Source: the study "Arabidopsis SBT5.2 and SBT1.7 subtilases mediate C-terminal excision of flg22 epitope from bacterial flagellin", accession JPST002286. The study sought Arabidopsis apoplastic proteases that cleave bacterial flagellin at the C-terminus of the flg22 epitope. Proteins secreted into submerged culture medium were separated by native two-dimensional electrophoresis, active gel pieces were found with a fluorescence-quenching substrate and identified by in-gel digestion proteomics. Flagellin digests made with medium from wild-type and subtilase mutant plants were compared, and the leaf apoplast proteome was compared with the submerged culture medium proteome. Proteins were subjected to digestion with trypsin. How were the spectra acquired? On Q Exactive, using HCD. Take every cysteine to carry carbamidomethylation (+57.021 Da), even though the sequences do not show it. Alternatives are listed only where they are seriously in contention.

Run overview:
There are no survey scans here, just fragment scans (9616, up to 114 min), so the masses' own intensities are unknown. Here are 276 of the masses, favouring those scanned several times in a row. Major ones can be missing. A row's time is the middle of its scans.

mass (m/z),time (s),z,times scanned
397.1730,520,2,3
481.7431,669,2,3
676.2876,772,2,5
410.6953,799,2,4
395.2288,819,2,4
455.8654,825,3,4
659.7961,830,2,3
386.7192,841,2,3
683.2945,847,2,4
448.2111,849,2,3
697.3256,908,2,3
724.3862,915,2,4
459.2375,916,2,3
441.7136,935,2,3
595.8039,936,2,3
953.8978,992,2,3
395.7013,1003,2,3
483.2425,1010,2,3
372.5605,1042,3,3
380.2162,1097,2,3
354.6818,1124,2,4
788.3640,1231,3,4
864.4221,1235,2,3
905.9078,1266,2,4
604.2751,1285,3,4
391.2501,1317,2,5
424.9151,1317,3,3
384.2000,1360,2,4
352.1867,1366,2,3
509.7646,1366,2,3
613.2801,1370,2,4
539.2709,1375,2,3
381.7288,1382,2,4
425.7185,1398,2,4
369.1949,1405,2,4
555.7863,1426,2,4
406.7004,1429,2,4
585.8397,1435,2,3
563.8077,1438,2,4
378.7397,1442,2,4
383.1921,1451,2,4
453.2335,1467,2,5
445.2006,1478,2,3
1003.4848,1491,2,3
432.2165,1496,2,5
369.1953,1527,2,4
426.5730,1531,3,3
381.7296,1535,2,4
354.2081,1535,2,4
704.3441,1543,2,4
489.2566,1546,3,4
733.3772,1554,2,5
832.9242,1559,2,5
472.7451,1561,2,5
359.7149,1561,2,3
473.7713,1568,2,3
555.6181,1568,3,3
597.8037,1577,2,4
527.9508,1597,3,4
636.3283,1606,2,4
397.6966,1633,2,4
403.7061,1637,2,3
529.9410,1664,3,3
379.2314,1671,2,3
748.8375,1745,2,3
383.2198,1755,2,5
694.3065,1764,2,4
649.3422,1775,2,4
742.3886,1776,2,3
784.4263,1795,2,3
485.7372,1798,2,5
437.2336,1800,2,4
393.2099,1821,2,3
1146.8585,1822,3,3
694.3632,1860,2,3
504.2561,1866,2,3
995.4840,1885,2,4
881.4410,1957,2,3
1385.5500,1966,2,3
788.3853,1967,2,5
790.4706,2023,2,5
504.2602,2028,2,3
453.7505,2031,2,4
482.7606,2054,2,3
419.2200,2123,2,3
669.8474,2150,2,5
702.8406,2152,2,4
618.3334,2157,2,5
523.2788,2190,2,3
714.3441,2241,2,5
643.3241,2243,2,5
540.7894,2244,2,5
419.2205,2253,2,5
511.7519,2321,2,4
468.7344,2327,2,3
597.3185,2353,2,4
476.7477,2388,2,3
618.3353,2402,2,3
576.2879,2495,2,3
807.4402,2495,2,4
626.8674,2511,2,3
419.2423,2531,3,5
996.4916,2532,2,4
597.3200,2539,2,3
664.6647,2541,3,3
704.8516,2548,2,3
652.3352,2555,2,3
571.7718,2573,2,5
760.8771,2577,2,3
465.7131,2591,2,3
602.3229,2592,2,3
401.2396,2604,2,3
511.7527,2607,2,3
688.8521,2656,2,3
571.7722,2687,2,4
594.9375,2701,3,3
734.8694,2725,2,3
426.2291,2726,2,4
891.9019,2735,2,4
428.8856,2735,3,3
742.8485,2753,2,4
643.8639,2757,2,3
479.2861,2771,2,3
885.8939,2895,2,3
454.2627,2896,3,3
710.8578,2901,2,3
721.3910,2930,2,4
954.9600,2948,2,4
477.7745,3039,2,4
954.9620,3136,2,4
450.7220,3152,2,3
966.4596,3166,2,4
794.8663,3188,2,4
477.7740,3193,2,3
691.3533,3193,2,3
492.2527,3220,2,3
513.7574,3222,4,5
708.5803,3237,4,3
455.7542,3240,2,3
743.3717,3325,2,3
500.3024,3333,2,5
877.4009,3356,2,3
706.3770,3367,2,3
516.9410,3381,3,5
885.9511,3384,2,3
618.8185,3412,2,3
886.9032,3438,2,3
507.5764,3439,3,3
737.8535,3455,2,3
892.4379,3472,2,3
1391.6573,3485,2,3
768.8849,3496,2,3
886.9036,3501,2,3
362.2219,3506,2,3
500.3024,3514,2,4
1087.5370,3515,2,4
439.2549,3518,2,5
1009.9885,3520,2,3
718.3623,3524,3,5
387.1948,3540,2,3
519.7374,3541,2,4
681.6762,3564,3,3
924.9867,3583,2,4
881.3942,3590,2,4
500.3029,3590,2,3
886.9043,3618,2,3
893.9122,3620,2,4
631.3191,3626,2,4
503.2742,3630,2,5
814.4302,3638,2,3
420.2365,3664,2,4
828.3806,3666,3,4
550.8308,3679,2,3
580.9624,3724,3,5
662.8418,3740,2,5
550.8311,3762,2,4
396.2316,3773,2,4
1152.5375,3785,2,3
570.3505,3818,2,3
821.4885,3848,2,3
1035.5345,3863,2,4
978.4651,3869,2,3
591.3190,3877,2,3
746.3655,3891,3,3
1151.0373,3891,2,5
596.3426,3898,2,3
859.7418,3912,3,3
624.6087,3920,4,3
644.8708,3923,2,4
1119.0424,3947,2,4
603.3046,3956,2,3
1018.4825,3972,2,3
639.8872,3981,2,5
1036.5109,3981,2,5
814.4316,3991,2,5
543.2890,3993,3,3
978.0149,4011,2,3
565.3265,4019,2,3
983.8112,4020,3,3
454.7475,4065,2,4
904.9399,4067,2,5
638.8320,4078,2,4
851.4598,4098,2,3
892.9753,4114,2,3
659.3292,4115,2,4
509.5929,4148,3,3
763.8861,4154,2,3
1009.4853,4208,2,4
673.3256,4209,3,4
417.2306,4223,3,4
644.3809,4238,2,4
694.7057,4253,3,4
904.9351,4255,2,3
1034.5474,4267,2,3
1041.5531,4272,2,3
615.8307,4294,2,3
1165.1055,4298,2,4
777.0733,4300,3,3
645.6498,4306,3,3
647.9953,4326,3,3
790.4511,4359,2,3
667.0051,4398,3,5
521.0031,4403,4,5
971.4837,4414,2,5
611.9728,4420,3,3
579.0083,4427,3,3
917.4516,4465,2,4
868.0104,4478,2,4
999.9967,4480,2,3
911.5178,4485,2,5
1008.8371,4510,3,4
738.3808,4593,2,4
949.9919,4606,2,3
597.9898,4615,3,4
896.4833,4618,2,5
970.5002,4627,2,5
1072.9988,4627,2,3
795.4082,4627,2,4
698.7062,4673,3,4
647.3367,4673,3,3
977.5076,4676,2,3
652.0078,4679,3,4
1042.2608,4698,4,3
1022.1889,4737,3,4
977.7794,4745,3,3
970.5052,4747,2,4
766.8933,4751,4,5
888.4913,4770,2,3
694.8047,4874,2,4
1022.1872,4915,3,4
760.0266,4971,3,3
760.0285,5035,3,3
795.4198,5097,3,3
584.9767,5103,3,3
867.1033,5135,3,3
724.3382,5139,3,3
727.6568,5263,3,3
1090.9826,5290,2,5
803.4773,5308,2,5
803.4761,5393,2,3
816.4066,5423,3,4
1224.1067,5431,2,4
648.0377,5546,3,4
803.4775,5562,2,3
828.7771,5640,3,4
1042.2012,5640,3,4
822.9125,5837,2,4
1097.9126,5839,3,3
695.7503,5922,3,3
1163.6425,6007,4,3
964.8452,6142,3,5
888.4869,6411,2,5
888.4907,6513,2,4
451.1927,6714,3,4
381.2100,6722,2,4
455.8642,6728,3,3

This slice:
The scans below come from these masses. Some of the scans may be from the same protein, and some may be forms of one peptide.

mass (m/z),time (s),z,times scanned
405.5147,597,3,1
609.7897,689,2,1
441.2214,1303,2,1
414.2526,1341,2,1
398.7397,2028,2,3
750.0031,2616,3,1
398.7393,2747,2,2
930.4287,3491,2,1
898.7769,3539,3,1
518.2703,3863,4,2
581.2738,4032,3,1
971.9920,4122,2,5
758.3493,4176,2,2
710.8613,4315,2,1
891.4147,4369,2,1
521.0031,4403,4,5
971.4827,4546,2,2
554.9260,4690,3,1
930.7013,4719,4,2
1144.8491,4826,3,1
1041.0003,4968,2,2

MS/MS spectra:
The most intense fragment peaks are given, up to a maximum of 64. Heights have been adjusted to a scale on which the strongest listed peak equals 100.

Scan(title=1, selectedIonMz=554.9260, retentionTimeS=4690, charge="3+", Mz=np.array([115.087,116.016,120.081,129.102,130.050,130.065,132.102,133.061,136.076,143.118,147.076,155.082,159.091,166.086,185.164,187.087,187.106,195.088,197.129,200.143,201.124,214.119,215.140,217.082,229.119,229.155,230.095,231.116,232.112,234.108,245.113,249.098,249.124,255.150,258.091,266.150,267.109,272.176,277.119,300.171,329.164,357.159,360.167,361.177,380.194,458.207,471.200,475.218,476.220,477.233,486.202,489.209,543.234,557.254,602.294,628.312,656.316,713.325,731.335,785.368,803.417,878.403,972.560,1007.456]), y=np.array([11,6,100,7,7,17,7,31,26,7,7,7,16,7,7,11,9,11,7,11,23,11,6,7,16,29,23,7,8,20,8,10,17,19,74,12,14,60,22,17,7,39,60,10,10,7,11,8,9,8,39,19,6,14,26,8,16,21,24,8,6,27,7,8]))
Assigned peaks: {"y1": 166.086, "y3": 360.167, "y4": 489.209, "y5": 602.294, "y6": 731.335, "y7": 878.403, "y8": 1007.456, "b2": 300.171, "b4": 557.254, "b6": 785.368, "y4-18": 471.200, "y6-18": 713.325, "a2": 272.176, "int PCV": 357.159, "int LEH": 380.194, "int PCVE": 486.202, "immonium F": 120.081, "immonium W": 159.091}
Top candidate: WIPCVEFELEHGF
P(correct): 99%
Protein: Ribulose bisphosphate carboxylase small subunit 1A, chloroplastic (RBCS-1A, P10795, Arabidopsis thaliana) (or a close relative)

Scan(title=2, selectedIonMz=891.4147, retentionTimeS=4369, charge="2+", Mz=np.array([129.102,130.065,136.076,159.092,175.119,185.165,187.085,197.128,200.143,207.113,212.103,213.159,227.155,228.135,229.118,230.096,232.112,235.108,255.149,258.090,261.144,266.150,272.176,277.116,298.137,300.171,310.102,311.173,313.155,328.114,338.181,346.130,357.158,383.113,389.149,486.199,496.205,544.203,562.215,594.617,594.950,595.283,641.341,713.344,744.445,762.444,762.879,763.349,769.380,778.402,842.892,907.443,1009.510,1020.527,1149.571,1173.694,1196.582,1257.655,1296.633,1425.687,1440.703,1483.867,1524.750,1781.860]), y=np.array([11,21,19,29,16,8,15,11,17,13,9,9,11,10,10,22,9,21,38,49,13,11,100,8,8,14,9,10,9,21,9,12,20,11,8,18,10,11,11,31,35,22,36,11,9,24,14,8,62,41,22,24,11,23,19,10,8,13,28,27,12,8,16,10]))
Assigned peaks: {"y1": 175.119, "y2": 338.181, "y5": 641.341, "y6": 778.402, "y7": 907.443, "y8": 1020.527, "y9": 1149.571, "y10": 1296.633, "y11": 1425.687, "y11^2": 713.344, "y12": 1524.750, "y12^2": 762.879, "y13^2": 842.892, "b2": 258.090, "b3": 357.158, "b4": 486.199, "a2": 230.096, "int CVE": 389.149, "immonium Y": 136.076}
Top candidate: PCVEFELEHGFVYR
P(correct): 99%
Protein: Ribulose bisphosphate carboxylase small subunit 1A, chloroplastic (RBCS-1A, P10795, Arabidopsis thaliana) (or a close relative)

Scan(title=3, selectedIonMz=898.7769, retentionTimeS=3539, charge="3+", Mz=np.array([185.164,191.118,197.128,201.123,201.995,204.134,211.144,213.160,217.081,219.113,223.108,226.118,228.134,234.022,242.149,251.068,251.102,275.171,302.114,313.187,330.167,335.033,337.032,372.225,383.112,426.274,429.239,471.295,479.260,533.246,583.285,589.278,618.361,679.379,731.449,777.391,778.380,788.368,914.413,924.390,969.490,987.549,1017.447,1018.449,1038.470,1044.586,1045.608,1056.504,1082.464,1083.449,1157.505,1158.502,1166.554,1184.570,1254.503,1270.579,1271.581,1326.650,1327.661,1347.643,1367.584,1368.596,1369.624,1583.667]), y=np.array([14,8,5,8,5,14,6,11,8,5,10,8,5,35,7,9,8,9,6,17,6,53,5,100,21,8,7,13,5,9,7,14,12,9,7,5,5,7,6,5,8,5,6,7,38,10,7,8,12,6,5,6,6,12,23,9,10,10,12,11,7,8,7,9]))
Assigned peaks: {"y2": 204.134, "y3": 275.171, "y4": 372.225, "y5": 471.295, "y6": 618.361, "y7": 731.449, "y10": 987.549, "y11": 1044.586, "b2": 219.113, "b9": 969.490, "b10": 1056.504, "b11": 1184.570, "b12": 1347.643, "b11-18": 1166.554, "a2": 191.118, "int PAG": 226.118, "int AQL": 313.187}
Top candidate: AFQSAVDHLSQYSSEGGAQLFVPAGK
P(correct): 99%
Protein: RIC1 C-terminal alpha solenoid region domain-containing protein (C24_LOCUS16402, A0A5S9XMS9, Arabidopsis thaliana)

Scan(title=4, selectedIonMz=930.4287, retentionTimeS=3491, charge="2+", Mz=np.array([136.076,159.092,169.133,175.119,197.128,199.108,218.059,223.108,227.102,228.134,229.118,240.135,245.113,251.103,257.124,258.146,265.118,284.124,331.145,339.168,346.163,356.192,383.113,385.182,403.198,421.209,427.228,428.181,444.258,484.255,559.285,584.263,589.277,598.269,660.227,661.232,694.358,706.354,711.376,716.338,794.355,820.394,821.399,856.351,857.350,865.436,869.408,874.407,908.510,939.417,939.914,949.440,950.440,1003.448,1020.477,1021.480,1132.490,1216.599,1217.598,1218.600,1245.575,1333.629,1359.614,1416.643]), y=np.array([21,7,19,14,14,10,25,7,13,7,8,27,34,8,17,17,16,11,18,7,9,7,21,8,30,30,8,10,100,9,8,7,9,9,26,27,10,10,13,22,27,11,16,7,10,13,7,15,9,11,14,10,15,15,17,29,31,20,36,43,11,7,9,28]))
Assigned peaks: {"y1": 175.119, "y5": 716.338, "y7": 874.407, "y8": 1003.448, "y9": 1132.490, "y10": 1245.575, "y11": 1359.614, "y12": 1416.643, "b2": 218.059, "b3": 331.145, "b6-17": 598.269, "immonium W": 159.092}
Top candidate: GCLLGNIEEGTPEWER
P(correct): 99%
Protein: hypothetical protein (AT9943_LOCUS17769, A0A7G2FAQ8, Arabidopsis thaliana)

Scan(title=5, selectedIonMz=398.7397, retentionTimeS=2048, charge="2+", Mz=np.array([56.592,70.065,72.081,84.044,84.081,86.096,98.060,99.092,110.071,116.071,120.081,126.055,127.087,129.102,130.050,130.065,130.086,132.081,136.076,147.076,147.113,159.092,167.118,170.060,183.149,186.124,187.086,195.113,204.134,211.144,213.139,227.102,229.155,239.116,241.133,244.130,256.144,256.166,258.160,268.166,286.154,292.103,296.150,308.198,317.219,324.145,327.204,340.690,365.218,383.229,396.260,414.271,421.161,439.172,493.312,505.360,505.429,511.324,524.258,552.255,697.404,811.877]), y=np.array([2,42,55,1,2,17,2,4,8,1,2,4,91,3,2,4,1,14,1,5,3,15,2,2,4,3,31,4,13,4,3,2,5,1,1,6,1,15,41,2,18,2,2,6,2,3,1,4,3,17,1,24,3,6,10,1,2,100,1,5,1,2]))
Assigned peaks: {"y1": 147.113, "y2": 204.134, "y3": 317.219, "y4": 414.271, "y5": 511.324, "y5^2": 256.166, "y6": 697.404, "b2": 286.154, "y1-18": 129.102, "y1-17": 130.086, "y2-18": 186.124, "y4-18": 396.260, "y6-17^2": 340.690, "a2": 258.160, "int PP-28": 167.118, "int PI-28": 183.149, "int PP": 195.113, "int PI": 211.144, "int PIG": 268.166, "int PPI": 308.198, "int PPIG": 365.218, "immonium P": 70.065, "immonium V": 72.081, "immonium K-17": 84.081, "immonium L/I": 86.096, "immonium W": 159.092}
Top candidate: VWPPIGK
P(correct): 95%
Protein: Ribulose bisphosphate carboxylase small subunit 1A, chloroplastic (RBCS-1A, P10795, Arabidopsis thaliana) (or a close relative)

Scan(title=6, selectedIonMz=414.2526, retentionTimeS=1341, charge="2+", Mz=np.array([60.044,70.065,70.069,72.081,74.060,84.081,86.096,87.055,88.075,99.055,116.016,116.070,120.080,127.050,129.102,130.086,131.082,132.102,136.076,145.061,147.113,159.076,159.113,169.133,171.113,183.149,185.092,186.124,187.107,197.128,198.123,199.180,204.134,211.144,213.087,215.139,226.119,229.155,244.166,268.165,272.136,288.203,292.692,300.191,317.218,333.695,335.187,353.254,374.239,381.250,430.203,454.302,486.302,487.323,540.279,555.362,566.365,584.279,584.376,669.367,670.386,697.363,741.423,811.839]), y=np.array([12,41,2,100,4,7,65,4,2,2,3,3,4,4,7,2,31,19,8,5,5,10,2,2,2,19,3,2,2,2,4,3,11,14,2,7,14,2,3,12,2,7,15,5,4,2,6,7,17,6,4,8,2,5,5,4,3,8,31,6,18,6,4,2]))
Assigned peaks: {"y1": 147.113, "y2": 204.134, "y3": 317.218, "y4": 374.239, "y5": 487.323, "y5^2": 244.166, "y6": 584.376, "y6^2": 292.692, "b2": 145.061, "y1-18": 129.102, "y1-17": 130.086, "y2-18": 186.124, "y2-17": 187.107, "y3-17": 300.191, "b2-18": 127.050, "b3-18": 226.119, "int VP-28": 169.133, "int IG": 171.113, "int PI-28": 183.149, "int VP": 197.128, "int PI": 211.144, "int PIG": 268.165, "int PIGI": 381.250, "immonium S": 60.044, "immonium P": 70.065, "immonium V": 72.081, "immonium K-17": 84.081, "immonium L/I": 86.096}
Top candidate: GSVPIGIGK
P(correct): 98%
Protein: Glucose-1-phosphate adenylyltransferase small subunit, chloroplastic (APS1, P55228, Arabidopsis thaliana)

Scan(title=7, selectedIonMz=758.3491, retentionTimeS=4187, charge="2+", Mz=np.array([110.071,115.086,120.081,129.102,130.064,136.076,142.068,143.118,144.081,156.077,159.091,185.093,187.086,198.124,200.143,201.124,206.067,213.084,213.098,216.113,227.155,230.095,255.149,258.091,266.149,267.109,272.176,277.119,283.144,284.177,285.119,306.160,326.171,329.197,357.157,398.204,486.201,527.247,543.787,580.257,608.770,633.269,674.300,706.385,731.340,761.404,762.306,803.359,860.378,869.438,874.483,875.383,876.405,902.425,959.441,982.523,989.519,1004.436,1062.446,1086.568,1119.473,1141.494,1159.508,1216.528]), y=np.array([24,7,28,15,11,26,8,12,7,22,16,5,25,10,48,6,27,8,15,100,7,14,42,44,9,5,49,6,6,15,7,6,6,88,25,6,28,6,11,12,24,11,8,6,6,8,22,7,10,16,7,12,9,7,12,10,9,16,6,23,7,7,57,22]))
Relative to scan 1, the neutral mass is about 147.07 Da lighter. Shifted by that mass: that scan's y3 to 213.098 (y2 here), y7 to 731.340 (y6 here), y8 to 860.378 (y7 here).
Assigned peaks: {"y2": 213.098, "y6": 731.340, "y7": 860.378, "y8": 959.441, "y9": 1119.473, "y10": 1216.528, "y10^2": 608.770, "a2": 272.176, "immonium H": 110.071, "immonium F": 120.081, "immonium W": 159.091}
Top candidate: WIPCVEFELEHG
P(correct): 95%
Protein: Ribulose bisphosphate carboxylase small subunit 1A, chloroplastic (RBCS-1A, P10795, Arabidopsis thaliana) (or a close relative)

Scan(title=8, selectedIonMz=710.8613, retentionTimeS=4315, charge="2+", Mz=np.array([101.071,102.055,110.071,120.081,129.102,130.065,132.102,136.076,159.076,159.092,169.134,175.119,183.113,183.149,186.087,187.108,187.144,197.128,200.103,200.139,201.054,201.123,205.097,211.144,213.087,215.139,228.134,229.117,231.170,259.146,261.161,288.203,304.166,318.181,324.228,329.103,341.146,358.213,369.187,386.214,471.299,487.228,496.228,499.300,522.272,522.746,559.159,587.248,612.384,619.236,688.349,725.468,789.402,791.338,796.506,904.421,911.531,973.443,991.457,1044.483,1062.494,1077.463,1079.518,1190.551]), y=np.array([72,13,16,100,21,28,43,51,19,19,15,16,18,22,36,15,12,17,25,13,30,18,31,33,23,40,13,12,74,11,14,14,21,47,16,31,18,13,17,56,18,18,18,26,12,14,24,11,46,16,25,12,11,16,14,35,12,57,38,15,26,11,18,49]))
Assigned peaks: {"y1": 132.102, "y2": 231.170, "b2": 211.144, "b3": 324.228, "b4": 471.299, "b6": 688.349, "b7": 789.402, "b8": 904.421, "b9": 991.457, "b10": 1062.494, "b11": 1190.551, "b9-18": 973.443, "b10-18": 1044.483, "a2": 183.149, "int LFG": 318.181, "int PLF": 358.213, "immonium Q": 101.071, "immonium F": 120.081}
Top candidate: LPLFGCTDSAQVL
P(correct): 99%
Protein: Ribulose bisphosphate carboxylase small subunit 1A, chloroplastic (RBCS-1A, P10795, Arabidopsis thaliana) (or a close relative)

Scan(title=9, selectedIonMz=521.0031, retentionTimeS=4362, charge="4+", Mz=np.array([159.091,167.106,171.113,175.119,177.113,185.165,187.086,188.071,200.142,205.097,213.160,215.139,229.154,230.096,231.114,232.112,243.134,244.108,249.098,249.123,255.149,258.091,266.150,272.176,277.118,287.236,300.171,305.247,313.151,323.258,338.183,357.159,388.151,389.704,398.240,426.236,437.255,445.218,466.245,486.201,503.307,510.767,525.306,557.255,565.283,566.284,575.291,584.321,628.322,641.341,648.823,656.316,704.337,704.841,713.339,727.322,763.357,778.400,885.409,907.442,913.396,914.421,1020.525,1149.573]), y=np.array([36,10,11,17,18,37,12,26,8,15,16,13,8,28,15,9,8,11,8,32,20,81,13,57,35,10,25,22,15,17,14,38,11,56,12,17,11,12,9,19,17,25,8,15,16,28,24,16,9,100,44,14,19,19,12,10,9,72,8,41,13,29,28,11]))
Compared with scan 2, the neutral mass is about 299.17 Da heavier. The peaks in common include that scan's y1, y2, y5, y6, y7, y8, y9 and y11^2. Moved by the same mass: scan 2's b2 to 557.255 (b4 here), b3 to 656.316 (b5 here).
Assigned peaks: {"y1": 175.119, "y2": 338.183, "y3": 437.255, "y4": 584.321, "y5": 641.341, "y6": 778.400, "y6^2": 389.704, "y7": 907.442, "y8": 1020.525, "y8^2": 510.767, "y9": 1149.573, "y9^2": 575.291, "y10^2": 648.823, "y11^2": 713.339, "b2": 300.171, "b4": 557.255, "b5": 656.316, "y7-18^2": 445.218, "y9-18^2": 566.284, "y11-18^2": 704.337, "b7-18": 914.421, "a2": 272.176, "int GF": 205.097, "int EL-28": 215.139, "int PC-28": 230.096, "int EL": 243.134, "int EF-28": 249.123, "int PC": 258.091, "int EF": 277.118, "int PCV": 357.159, "int PCVE": 486.201, "immonium W": 159.091, "y11-18^2 isotope": 704.841}
Top candidate: WIPCVEFELEHGFVYR
P(correct): 99%
Protein: Ribulose bisphosphate carboxylase small subunit 1A, chloroplastic (RBCS-1A, P10795, Arabidopsis thaliana) (or a close relative)

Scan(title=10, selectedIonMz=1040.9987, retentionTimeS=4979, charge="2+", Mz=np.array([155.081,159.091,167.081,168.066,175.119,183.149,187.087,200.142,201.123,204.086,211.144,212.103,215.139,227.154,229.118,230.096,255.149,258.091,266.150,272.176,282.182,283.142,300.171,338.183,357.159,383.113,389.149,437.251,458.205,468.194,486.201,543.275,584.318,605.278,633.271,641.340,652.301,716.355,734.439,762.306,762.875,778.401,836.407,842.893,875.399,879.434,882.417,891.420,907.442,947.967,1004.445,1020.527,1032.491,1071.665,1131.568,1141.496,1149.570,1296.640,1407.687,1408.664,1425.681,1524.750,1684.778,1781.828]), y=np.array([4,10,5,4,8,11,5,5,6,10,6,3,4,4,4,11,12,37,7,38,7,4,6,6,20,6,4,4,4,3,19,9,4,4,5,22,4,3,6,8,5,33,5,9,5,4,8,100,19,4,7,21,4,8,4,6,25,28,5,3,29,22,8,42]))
The same neutral mass as scan 9, at another charge, but 10 min later. Shared peaks include that scan's y2, y3, y4, y5, y6, y7, y8 and y9.
Assigned peaks: {"y1": 175.119, "y2": 338.183, "y3": 437.251, "y4": 584.318, "y5": 641.340, "y6": 778.401, "y7": 907.442, "y8": 1020.527, "y9": 1149.570, "y10": 1296.640, "y11": 1425.681, "y12": 1524.750, "y12^2": 762.875, "y13": 1684.778, "y13^2": 842.893, "y14": 1781.828, "y14^2": 891.420, "y15^2": 947.967, "b2": 300.171, "y9-18": 1131.568, "y11-17": 1408.664, "y14-18^2": 882.417, "a2": 272.176, "p-17^2": 1032.491, "int IP-28": 183.149, "int VE-28": 201.123, "int IP": 211.144, "int VE": 229.118, "int PC-28": 230.096, "int PC": 258.091, "int PCV": 357.159, "int CVE": 389.149, "int PCVE": 486.201, "int PCVEF": 633.271, "immonium W": 159.091}
Top candidate: WIPCVEFELEHGFVYR
P(correct): 99%
Protein: Ribulose bisphosphate carboxylase small subunit 1A, chloroplastic (RBCS-1A, P10795, Arabidopsis thaliana) (or a close relative)

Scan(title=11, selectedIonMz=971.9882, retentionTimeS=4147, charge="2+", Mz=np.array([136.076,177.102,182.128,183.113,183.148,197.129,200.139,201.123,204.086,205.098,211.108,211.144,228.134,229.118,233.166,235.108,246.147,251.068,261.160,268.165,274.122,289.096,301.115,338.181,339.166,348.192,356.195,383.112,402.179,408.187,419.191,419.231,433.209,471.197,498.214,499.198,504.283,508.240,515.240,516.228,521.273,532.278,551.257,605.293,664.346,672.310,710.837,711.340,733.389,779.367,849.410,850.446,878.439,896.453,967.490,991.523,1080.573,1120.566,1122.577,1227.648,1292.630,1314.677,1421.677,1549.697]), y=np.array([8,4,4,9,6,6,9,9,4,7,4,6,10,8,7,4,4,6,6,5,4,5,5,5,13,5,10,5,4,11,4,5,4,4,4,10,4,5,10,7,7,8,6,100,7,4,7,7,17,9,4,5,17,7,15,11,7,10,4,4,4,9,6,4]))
Assigned peaks: {"y5": 508.240, "y6": 605.293, "y7": 733.389, "y8": 896.453, "y9": 967.490, "y10": 1080.573, "y11": 1227.648, "y12": 1314.677, "b2": 228.134, "b3": 356.195, "b4": 516.228, "y8-18": 878.439, "y10-17^2": 532.278, "b2-17": 211.108, "b3-18": 338.181, "b3-17": 339.166, "b4-18": 498.214, "b4-17": 499.198, "a2": 200.139, "int IS-18": 183.113, "int IS": 201.123, "int FI-28": 233.166, "int SF": 235.108, "int FI": 261.160, "int CI": 274.122, "int QC": 289.096, "int ISF": 348.192, "int QCI": 402.179, "int SFIA": 419.231, "int PSFT": 433.209, "immonium Y": 136.076}
Top candidate: QVQCISFIAYKPPSFTG
P(correct): 99%
Protein: Ribulose bisphosphate carboxylase small subunit 1A, chloroplastic (RBCS-1A, P10795, Arabidopsis thaliana)

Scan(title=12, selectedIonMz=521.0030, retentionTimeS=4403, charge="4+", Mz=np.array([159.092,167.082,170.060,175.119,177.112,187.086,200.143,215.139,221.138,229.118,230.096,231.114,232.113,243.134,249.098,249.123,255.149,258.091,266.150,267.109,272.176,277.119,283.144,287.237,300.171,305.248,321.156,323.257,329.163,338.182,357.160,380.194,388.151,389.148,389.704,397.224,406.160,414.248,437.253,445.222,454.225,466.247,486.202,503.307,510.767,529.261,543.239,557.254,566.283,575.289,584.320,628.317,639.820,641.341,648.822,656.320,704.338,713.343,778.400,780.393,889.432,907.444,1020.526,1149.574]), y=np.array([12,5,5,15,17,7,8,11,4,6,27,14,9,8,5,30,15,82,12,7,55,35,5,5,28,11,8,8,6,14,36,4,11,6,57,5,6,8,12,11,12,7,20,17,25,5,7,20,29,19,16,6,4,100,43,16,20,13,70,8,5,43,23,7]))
The same neutral mass as scan 10, at another charge, but 10 min earlier. Shared peaks include that scan's y2, y3, y4, y5, y6, y7, y8 and y9.
Assigned peaks: {"y1": 175.119, "y2": 338.182, "y3": 437.253, "y4": 584.320, "y5": 641.341, "y6": 778.400, "y6^2": 389.704, "y7": 907.444, "y7^2": 454.225, "y8": 1020.526, "y8^2": 510.767, "y9": 1149.574, "y9^2": 575.289, "y10^2": 648.822, "y11^2": 713.343, "b2": 300.171, "b3": 397.224, "b4": 557.254, "b5": 656.320, "y2-17": 321.156, "y7-18": 889.432, "y7-18^2": 445.222, "y9-18^2": 566.283, "y10-18^2": 639.820, "y11-18^2": 704.338, "a2": 272.176, "a4": 529.261, "int EL-28": 215.139, "int VE": 229.118, "int PC-28": 230.096, "int EL": 243.134, "int EH-18": 249.098, "int EF-28": 249.123, "int PC": 258.091, "int EH": 267.109, "int EF": 277.119, "int PCV": 357.160, "int LEH": 380.194, "int EFE-18": 388.151, "int CVE": 389.148, "int EFE": 406.160, "int PCVE": 486.202, "immonium W": 159.092}
Top candidate: WIPCVEFELEHGFVYR
P(correct): 99%
Protein: Ribulose bisphosphate carboxylase small subunit 1A, chloroplastic (RBCS-1A, P10795, Arabidopsis thaliana) (or a close relative)

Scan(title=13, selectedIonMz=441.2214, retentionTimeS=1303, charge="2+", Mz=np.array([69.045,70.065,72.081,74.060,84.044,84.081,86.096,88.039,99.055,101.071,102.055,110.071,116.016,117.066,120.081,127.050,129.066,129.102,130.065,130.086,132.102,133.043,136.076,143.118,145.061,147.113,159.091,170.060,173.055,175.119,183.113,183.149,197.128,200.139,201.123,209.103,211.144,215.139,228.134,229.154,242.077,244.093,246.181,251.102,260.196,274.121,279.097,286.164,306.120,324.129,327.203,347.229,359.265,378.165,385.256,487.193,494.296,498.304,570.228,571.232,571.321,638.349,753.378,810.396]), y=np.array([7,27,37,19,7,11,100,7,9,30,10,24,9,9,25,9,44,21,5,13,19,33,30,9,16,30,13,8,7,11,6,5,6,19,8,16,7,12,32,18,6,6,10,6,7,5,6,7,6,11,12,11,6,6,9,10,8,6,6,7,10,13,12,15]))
Assigned peaks: {"y1": 147.113, "y2": 260.196, "y3": 347.229, "y4": 494.296, "y6": 638.349, "y7": 753.378, "y8": 810.396, "b2": 129.066, "b3": 244.093, "y1-18": 129.102, "y1-17": 130.086, "a2": 101.071, "immonium K-17": 84.081, "immonium L/I": 86.096, "immonium D": 88.039, "immonium F": 120.081}
Top candidate: AGDGSFSLK
P(correct): 99%
Protein: Glutathione reductase, chloroplastic (EMB2360, P42770, Arabidopsis thaliana)

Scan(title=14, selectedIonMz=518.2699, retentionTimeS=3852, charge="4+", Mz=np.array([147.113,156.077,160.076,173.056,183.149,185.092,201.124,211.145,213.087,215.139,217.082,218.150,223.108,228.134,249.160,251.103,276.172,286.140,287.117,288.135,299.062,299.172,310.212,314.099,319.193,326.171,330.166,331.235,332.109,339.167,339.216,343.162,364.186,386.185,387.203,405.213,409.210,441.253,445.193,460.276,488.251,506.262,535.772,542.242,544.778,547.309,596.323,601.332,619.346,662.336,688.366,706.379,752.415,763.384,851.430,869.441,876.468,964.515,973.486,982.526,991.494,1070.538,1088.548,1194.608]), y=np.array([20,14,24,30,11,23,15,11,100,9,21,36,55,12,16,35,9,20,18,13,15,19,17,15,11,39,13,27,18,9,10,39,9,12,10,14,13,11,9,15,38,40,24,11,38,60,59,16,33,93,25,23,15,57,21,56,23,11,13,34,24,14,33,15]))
Assigned peaks: {"y1": 147.113, "y2": 218.150, "y3": 331.235, "y4": 460.276, "y5": 547.309, "y6": 662.336, "y7": 763.384, "y8": 876.468, "y9": 991.494, "y10": 1088.548, "y10^2": 544.778, "b2": 276.172, "b3": 405.213, "b4": 506.262, "b5": 619.346, "b6": 706.379, "b7": 869.441, "b8": 982.526, "b10": 1194.608, "y2-17": 201.124, "y9-18": 973.486, "y10-18": 1070.538, "y10-18^2": 535.772, "b3-18": 387.203, "b4-18": 488.251, "b5-18": 601.332, "b6-18": 688.366, "b7-18": 851.430, "b8-18": 964.515, "int LP-28": 183.149, "int PD-28": 185.092, "int LP": 211.145, "int PD": 213.087, "int TL": 215.139, "int TD": 217.082, "int SY-28": 223.108, "int SY": 251.103, "int DSE-18": 314.099, "int LPD": 326.171, "int DLT": 330.166, "int DSE": 332.109, "int LSY": 364.186, "int DLTD": 445.193}
Top candidate: KFETLSYLPDLTDSELAK
P(correct): 99%
Protein: Ribulose bisphosphate carboxylase small subunit 1A, chloroplastic (RBCS-1A, P10795, Arabidopsis thaliana)

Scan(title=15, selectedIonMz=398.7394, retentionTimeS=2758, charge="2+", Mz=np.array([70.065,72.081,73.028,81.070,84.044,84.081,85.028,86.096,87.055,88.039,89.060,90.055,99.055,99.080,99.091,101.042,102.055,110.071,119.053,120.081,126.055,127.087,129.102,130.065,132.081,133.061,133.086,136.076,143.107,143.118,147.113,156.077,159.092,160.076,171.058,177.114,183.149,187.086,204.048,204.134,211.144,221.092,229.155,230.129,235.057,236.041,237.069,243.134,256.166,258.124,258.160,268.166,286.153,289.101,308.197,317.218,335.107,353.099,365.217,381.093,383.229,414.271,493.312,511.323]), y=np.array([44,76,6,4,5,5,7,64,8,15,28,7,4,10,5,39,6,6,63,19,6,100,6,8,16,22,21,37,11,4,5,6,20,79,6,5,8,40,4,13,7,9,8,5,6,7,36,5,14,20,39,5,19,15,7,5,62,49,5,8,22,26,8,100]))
Same precursor as scan 5, but 12 min later. Recurring here: that scan's b2, y1, y2, y3, y4, y5 and y5^2.
Assigned peaks: {"y1": 147.113, "y2": 204.134, "y3": 317.218, "y4": 414.271, "y5": 511.323, "y5^2": 256.166, "b2": 286.153, "y1-18": 129.102, "a2": 258.160, "int PIG": 268.166, "int PPI": 308.197, "int PPIG": 365.217, "immonium P": 70.065, "immonium V": 72.081, "immonium K-17": 84.081, "immonium L/I": 86.096, "immonium W": 159.092}
Top candidate: VWPPIGK
P(correct): 70%
Protein: Ribulose bisphosphate carboxylase small subunit 1A, chloroplastic (RBCS-1A, P10795, Arabidopsis thaliana) (or a close relative), if the peptide is right

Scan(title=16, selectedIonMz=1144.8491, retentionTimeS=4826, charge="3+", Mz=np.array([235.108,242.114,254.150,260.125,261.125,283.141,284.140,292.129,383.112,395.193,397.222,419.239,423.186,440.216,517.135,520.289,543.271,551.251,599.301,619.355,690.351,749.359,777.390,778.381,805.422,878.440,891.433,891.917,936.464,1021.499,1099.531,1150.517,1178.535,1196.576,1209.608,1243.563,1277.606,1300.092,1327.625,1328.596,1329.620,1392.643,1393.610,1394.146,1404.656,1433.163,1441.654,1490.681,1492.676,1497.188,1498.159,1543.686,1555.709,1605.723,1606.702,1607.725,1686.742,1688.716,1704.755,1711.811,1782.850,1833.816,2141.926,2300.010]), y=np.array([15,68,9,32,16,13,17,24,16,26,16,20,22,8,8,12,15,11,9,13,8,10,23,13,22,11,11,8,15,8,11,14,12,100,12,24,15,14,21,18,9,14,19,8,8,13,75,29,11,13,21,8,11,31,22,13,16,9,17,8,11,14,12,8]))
Assigned peaks: {"y3": 419.239, "y4": 520.289, "y5": 619.355, "y7": 805.422, "y8": 936.464, "y9": 1099.531, "y10": 1196.576, "y11": 1327.625, "y12": 1490.681, "y13": 1605.723, "y14": 1704.755, "y15": 1833.816, "y18": 2141.926, "y20": 2300.010, "y20^2": 1150.517, "y21^2": 1243.563, "y22^2": 1300.092, "y24^2": 1441.654, "b3": 260.125, "b4": 423.186, "b5": 551.251, "y14-18": 1686.742, "y24-17^2": 1433.163, "y25-17^2": 1497.188, "b3-18": 242.114, "a4": 395.193, "int AY": 235.108, "int PY": 261.125, "int PW": 284.140, "int YQ": 292.129, "int PWL": 397.222}
Top candidate: STAYQPWLWSAGNHEVDYMPYMGEVTPFR
P(correct): 99%
Protein: Bifunctional purple acid phosphatase 26 (PAP26, Q949Y3, Arabidopsis thaliana)

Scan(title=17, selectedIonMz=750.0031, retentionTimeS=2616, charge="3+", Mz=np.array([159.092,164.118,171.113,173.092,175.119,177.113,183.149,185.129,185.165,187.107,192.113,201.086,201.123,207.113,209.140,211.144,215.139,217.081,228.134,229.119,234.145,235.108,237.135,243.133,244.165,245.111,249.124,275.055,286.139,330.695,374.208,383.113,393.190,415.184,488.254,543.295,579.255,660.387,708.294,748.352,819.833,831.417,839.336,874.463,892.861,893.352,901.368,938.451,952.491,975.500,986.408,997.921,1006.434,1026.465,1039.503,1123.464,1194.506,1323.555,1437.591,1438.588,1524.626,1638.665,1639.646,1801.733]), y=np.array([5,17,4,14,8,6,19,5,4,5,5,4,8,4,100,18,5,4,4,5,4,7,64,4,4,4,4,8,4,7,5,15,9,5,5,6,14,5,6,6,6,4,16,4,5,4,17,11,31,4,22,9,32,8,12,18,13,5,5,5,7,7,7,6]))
Assigned peaks: {"y1": 175.119, "y3": 393.190, "y5": 579.255, "y6": 708.294, "y7": 839.336, "y8": 986.408, "y9": 1123.464, "y10": 1194.506, "y11": 1323.555, "y12": 1437.591, "y13": 1524.626, "y14": 1638.665, "y14^2": 819.833, "y15": 1801.733, "y15^2": 901.368, "y17^2": 1006.434, "b2": 237.135, "y15-17^2": 892.861, "y17-17^2": 997.921, "a2": 209.140, "int EA-28": 173.092, "int PI-28": 183.149, "int EA": 201.086, "int PI": 211.144, "int ES": 217.081, "int PIY": 374.208, "int PIYN": 488.254, "y12 isotope": 1438.588}
Top candidate: HVPIYNSNEAHFMEGESMR
P(correct): 99%
Protein: Bifunctional purple acid phosphatase 26 (PAP26, Q949Y3, Arabidopsis thaliana)

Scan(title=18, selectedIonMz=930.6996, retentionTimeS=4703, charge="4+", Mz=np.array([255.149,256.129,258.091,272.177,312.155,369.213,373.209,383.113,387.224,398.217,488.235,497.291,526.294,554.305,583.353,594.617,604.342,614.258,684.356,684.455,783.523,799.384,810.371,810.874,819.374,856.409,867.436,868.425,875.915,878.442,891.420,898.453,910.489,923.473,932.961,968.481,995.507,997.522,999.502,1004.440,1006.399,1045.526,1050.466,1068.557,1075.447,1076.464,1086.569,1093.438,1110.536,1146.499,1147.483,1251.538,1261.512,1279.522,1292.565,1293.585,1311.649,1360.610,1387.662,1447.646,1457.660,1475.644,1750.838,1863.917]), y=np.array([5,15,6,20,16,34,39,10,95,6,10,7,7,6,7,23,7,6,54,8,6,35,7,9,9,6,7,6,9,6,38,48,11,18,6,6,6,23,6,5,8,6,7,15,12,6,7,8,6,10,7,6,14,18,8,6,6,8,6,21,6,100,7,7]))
Assigned peaks: {"y3": 373.209, "y4": 488.235, "y6": 684.356, "y7": 799.384, "y8": 898.453, "y9": 997.522, "y10": 1068.557, "y13": 1311.649, "b3": 398.217, "b4": 497.291, "b8": 995.507, "b9": 1110.536, "b11": 1387.662, "b13^2": 819.374, "b14": 1750.838, "b14^2": 875.915, "b15": 1863.917, "b12-17": 1457.660, "b13-18^2": 810.371, "b13-17^2": 810.874, "int VDP": 312.155, "int PCLQD": 614.258}
Top candidate: IFHVPCLQDNYSYLIIDESTGDAAVVDPVDPEK
P(correct): 99%
Protein: Hydroxyacylglutathione hydrolase cytoplasmic (GLX2-2, O24496, Arabidopsis thaliana)

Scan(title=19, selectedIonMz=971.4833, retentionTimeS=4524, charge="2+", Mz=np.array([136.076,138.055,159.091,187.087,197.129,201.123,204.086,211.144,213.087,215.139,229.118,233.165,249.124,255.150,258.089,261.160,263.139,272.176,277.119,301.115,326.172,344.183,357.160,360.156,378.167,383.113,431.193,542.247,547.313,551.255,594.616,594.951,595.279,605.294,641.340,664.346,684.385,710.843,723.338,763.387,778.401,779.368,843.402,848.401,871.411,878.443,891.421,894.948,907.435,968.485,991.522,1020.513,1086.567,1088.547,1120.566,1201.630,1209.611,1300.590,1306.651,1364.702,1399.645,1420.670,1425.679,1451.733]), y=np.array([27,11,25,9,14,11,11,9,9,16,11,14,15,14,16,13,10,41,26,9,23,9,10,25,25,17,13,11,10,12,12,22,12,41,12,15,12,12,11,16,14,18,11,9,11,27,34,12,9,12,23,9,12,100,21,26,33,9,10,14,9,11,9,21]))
Compared with scan 14, the neutral mass is about 128.10 Da lighter. Shared peaks include scan 14's y5, y7 and y10. Shifted by that mass: that scan's b3 to 277.119 (b2 here), b4 to 378.167 (b3 here).
Assigned peaks: {"y5": 547.313, "y7": 763.387, "y10": 1088.547, "y11": 1201.630, "y12": 1364.702, "y13": 1451.733, "b2": 277.119, "b3": 378.167, "y2-17": 201.123, "b3-18": 360.156, "b6-18": 723.338, "a2": 249.124, "int LPD": 326.172, "int ETL": 344.183, "int PDLTD": 542.247, "immonium Y": 136.076}
Top candidate: FETLSYLPDLTDSELAK
P(correct): 99%
Protein: Ribulose bisphosphate carboxylase small subunit 1A, chloroplastic (RBCS-1A, P10795, Arabidopsis thaliana)

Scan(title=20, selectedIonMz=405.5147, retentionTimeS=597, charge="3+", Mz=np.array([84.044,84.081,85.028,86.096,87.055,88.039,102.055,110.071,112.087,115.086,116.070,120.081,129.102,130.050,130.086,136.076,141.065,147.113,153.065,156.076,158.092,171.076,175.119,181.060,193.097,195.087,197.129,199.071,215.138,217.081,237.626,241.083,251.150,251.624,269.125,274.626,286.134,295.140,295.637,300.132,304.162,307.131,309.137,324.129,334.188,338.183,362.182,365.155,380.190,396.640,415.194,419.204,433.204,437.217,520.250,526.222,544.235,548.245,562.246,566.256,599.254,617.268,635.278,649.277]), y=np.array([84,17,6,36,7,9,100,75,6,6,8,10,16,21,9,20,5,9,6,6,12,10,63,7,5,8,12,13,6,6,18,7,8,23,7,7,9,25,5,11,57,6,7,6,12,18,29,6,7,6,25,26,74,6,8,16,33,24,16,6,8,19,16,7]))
Assigned peaks: {"y1": 175.119, "y2": 304.162, "y3": 433.204, "y4": 562.246, "y5": 649.277, "b3": 380.190, "b4": 437.217, "b5": 566.256, "y1-17": 158.092, "y3-18": 415.194, "y4-18": 544.235, "b3-18": 362.182, "b4-18": 419.204, "b5-18": 548.245, "b5-18^2": 274.626, "b6-18": 635.278, "a1": 102.055, "a2": 215.138, "int HG": 195.087, "int ES-18": 199.071, "int ES": 217.081, "int LH": 251.150, "int HGE": 324.129, "immonium E-18": 84.044, "immonium L/I": 86.096, "immonium H": 110.071, "immonium R-17": 112.087}
Top candidate: ELHGESEEER
P(correct): 99%
Protein: Rubisco accumulation factor 1.1, chloroplastic (RAF1.1, Q9LKR8, Arabidopsis thaliana)

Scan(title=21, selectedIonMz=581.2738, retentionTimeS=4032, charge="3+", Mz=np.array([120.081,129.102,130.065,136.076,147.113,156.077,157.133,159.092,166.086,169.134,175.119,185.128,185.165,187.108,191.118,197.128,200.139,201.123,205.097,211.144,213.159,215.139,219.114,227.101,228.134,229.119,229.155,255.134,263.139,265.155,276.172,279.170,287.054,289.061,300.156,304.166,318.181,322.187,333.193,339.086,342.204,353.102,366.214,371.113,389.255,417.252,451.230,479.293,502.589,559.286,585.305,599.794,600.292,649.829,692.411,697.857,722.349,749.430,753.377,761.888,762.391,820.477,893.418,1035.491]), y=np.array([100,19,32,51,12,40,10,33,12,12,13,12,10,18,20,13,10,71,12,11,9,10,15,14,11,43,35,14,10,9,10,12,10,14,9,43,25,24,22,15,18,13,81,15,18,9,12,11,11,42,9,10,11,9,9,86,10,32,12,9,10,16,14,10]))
Assigned peaks: {"y1": 147.113, "y2": 333.193, "y4": 559.286, "y5": 722.349, "y7": 893.418, "y9": 1035.491, "b2": 229.119, "y1-18": 129.102, "a2": 201.123, "immonium Y": 136.076, "immonium W": 159.092}
Top candidate: DLYDSIAAGNYPEWK
P(correct): 99%
Protein: Catalase-2 (CAT2, P25819, Arabidopsis thaliana) (or a close relative)

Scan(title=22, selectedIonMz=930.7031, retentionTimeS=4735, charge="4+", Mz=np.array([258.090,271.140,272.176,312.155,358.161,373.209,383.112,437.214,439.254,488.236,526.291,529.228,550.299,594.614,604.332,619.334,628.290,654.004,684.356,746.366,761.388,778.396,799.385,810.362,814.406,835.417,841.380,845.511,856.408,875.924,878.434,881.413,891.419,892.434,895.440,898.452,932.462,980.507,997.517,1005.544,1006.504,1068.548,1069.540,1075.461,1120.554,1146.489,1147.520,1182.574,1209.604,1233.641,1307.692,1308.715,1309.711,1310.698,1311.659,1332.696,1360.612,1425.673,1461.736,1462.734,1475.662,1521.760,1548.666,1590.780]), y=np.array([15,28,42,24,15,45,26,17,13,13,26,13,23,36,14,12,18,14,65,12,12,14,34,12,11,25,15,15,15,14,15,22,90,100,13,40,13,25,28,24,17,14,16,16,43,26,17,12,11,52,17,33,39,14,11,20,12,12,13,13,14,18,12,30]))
Same precursor as scan 18. The peaks in common include scan 18's y3, y4, y6, y7, y8, y9, y10 and y13.
Assigned peaks: {"y3": 373.209, "y4": 488.236, "y6": 684.356, "y7": 799.385, "y8": 898.452, "y9": 997.517, "y10": 1068.548, "y13": 1311.659, "b14^2": 875.924, "b15^2": 932.462, "b13-18^2": 810.362, "int VDP": 312.155, "int IDE": 358.161}
Top candidate: IFHVPCLQDNYSYLIIDESTGDAAVVDPVDPEK
P(correct): 90%
Protein: Hydroxyacylglutathione hydrolase cytoplasmic (GLX2-2, O24496, Arabidopsis thaliana)

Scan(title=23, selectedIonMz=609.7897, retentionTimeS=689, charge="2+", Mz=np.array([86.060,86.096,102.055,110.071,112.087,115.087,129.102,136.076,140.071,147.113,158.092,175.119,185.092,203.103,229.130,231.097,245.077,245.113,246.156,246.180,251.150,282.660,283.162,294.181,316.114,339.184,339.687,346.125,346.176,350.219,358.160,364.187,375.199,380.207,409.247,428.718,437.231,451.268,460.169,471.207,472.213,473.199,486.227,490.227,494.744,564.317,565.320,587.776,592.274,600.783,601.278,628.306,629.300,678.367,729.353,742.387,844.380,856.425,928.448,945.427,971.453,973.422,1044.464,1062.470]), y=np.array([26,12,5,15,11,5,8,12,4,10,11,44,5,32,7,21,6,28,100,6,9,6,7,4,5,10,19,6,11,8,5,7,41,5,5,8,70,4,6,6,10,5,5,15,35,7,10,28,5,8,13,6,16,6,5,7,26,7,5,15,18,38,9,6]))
Assigned peaks: {"y1": 175.119, "y2": 246.156, "y3": 375.199, "y4": 490.227, "y6^2": 380.207, "y7^2": 437.231, "y8^2": 494.744, "b2": 231.097, "b3": 346.125, "b4": 460.169, "b6": 729.353, "b7": 844.380, "b8": 973.422, "b9": 1044.464, "y1-17": 158.092, "y2-17": 229.130, "y4-18": 472.213, "y4-17": 473.199, "y5-17": 629.300, "y6-17": 742.387, "y7-17": 856.425, "y7-17^2": 428.718, "y8-17": 971.453, "y8-17^2": 486.227, "a2": 203.103, "a8": 945.427, "p-18^2": 600.783, "p-17^2": 601.278, "int ED": 245.077, "int DEA": 316.114, "immonium L/I": 86.096, "immonium E": 102.055, "immonium R-17": 112.087}
Top candidate: TEDNIRDEAR
P(correct): 99%
Protein: Threonine synthase 1, chloroplastic (TS1, Q9S7B5, Arabidopsis thaliana)

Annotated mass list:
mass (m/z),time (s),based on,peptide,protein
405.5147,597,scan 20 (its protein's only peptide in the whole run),ELHGESEEER,RAF1.1 (rests on one peptide)
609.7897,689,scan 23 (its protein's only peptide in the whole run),TEDNIRDEAR,TS1 (rests on one peptide)
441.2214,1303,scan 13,AGDGSFSLK,EMB2360
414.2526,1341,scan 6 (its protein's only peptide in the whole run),GSVPIGIGK,APS1 (rests on one peptide)
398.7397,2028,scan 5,VWPPIGK,RBCS-1A (or a close relative)
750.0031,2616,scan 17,HVPIYNSNEAHFMEGESMR,PAP26
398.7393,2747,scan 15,VWPPIGK (uncertain),"RBCS-1A (or a close relative), if the peptide is right"
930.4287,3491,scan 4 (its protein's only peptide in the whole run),GCLLGNIEEGTPEWER,hypothetical protein (A0A7G2FAQ8) (rests on one peptide)
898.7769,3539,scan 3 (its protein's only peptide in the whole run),AFQSAVDHLSQYSSEGGAQLFVPAGK,RIC1 C-terminal alpha solenoid region domain-containing protein (A0A5S9XMS9) (rests on one peptide)
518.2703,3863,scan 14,KFETLSYLPDLTDSELAK,RBCS-1A
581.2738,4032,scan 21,DLYDSIAAGNYPEWK,CAT2 (or a close relative)
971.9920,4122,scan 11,QVQCISFIAYKPPSFTG,RBCS-1A
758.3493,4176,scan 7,WIPCVEFELEHG,RBCS-1A (or a close relative)
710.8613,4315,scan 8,LPLFGCTDSAQVL,RBCS-1A (or a close relative)
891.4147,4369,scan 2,PCVEFELEHGFVYR,RBCS-1A (or a close relative)
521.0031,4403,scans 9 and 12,WIPCVEFELEHGFVYR,RBCS-1A (or a close relative)
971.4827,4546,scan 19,FETLSYLPDLTDSELAK,RBCS-1A
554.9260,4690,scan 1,WIPCVEFELEHGF,RBCS-1A (or a close relative)
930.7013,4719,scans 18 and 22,IFHVPCLQDNYSYLIIDESTGDAAVVDPVDPEK,GLX2-2
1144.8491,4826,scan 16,STAYQPWLWSAGNHEVDYMPYMGEVTPFR,PAP26
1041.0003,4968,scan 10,WIPCVEFELEHGFVYR,RBCS-1A (or a close relative)

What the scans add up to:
- Scans 1, 2, 5, 7, 8, 9, 10, 11, 12, 14 and 19: 9 peptides of Ribulose bisphosphate carboxylase small subunit 1A, chloroplastic (RBCS-1A, P10795, Arabidopsis thaliana). These scans cover residues 58-64, 66-83, 93-108, 127-139 and 164-180 of its 180 residues. 6 of the peptides could also come from a close relative. Scan 15 may belong here too.
- Scans 16 and 17: 2 peptides of Bifunctional purple acid phosphatase 26 (PAP26, Q949Y3, Arabidopsis thaliana). These scans cover residues 215-243 and 312-330 of its 475 residues.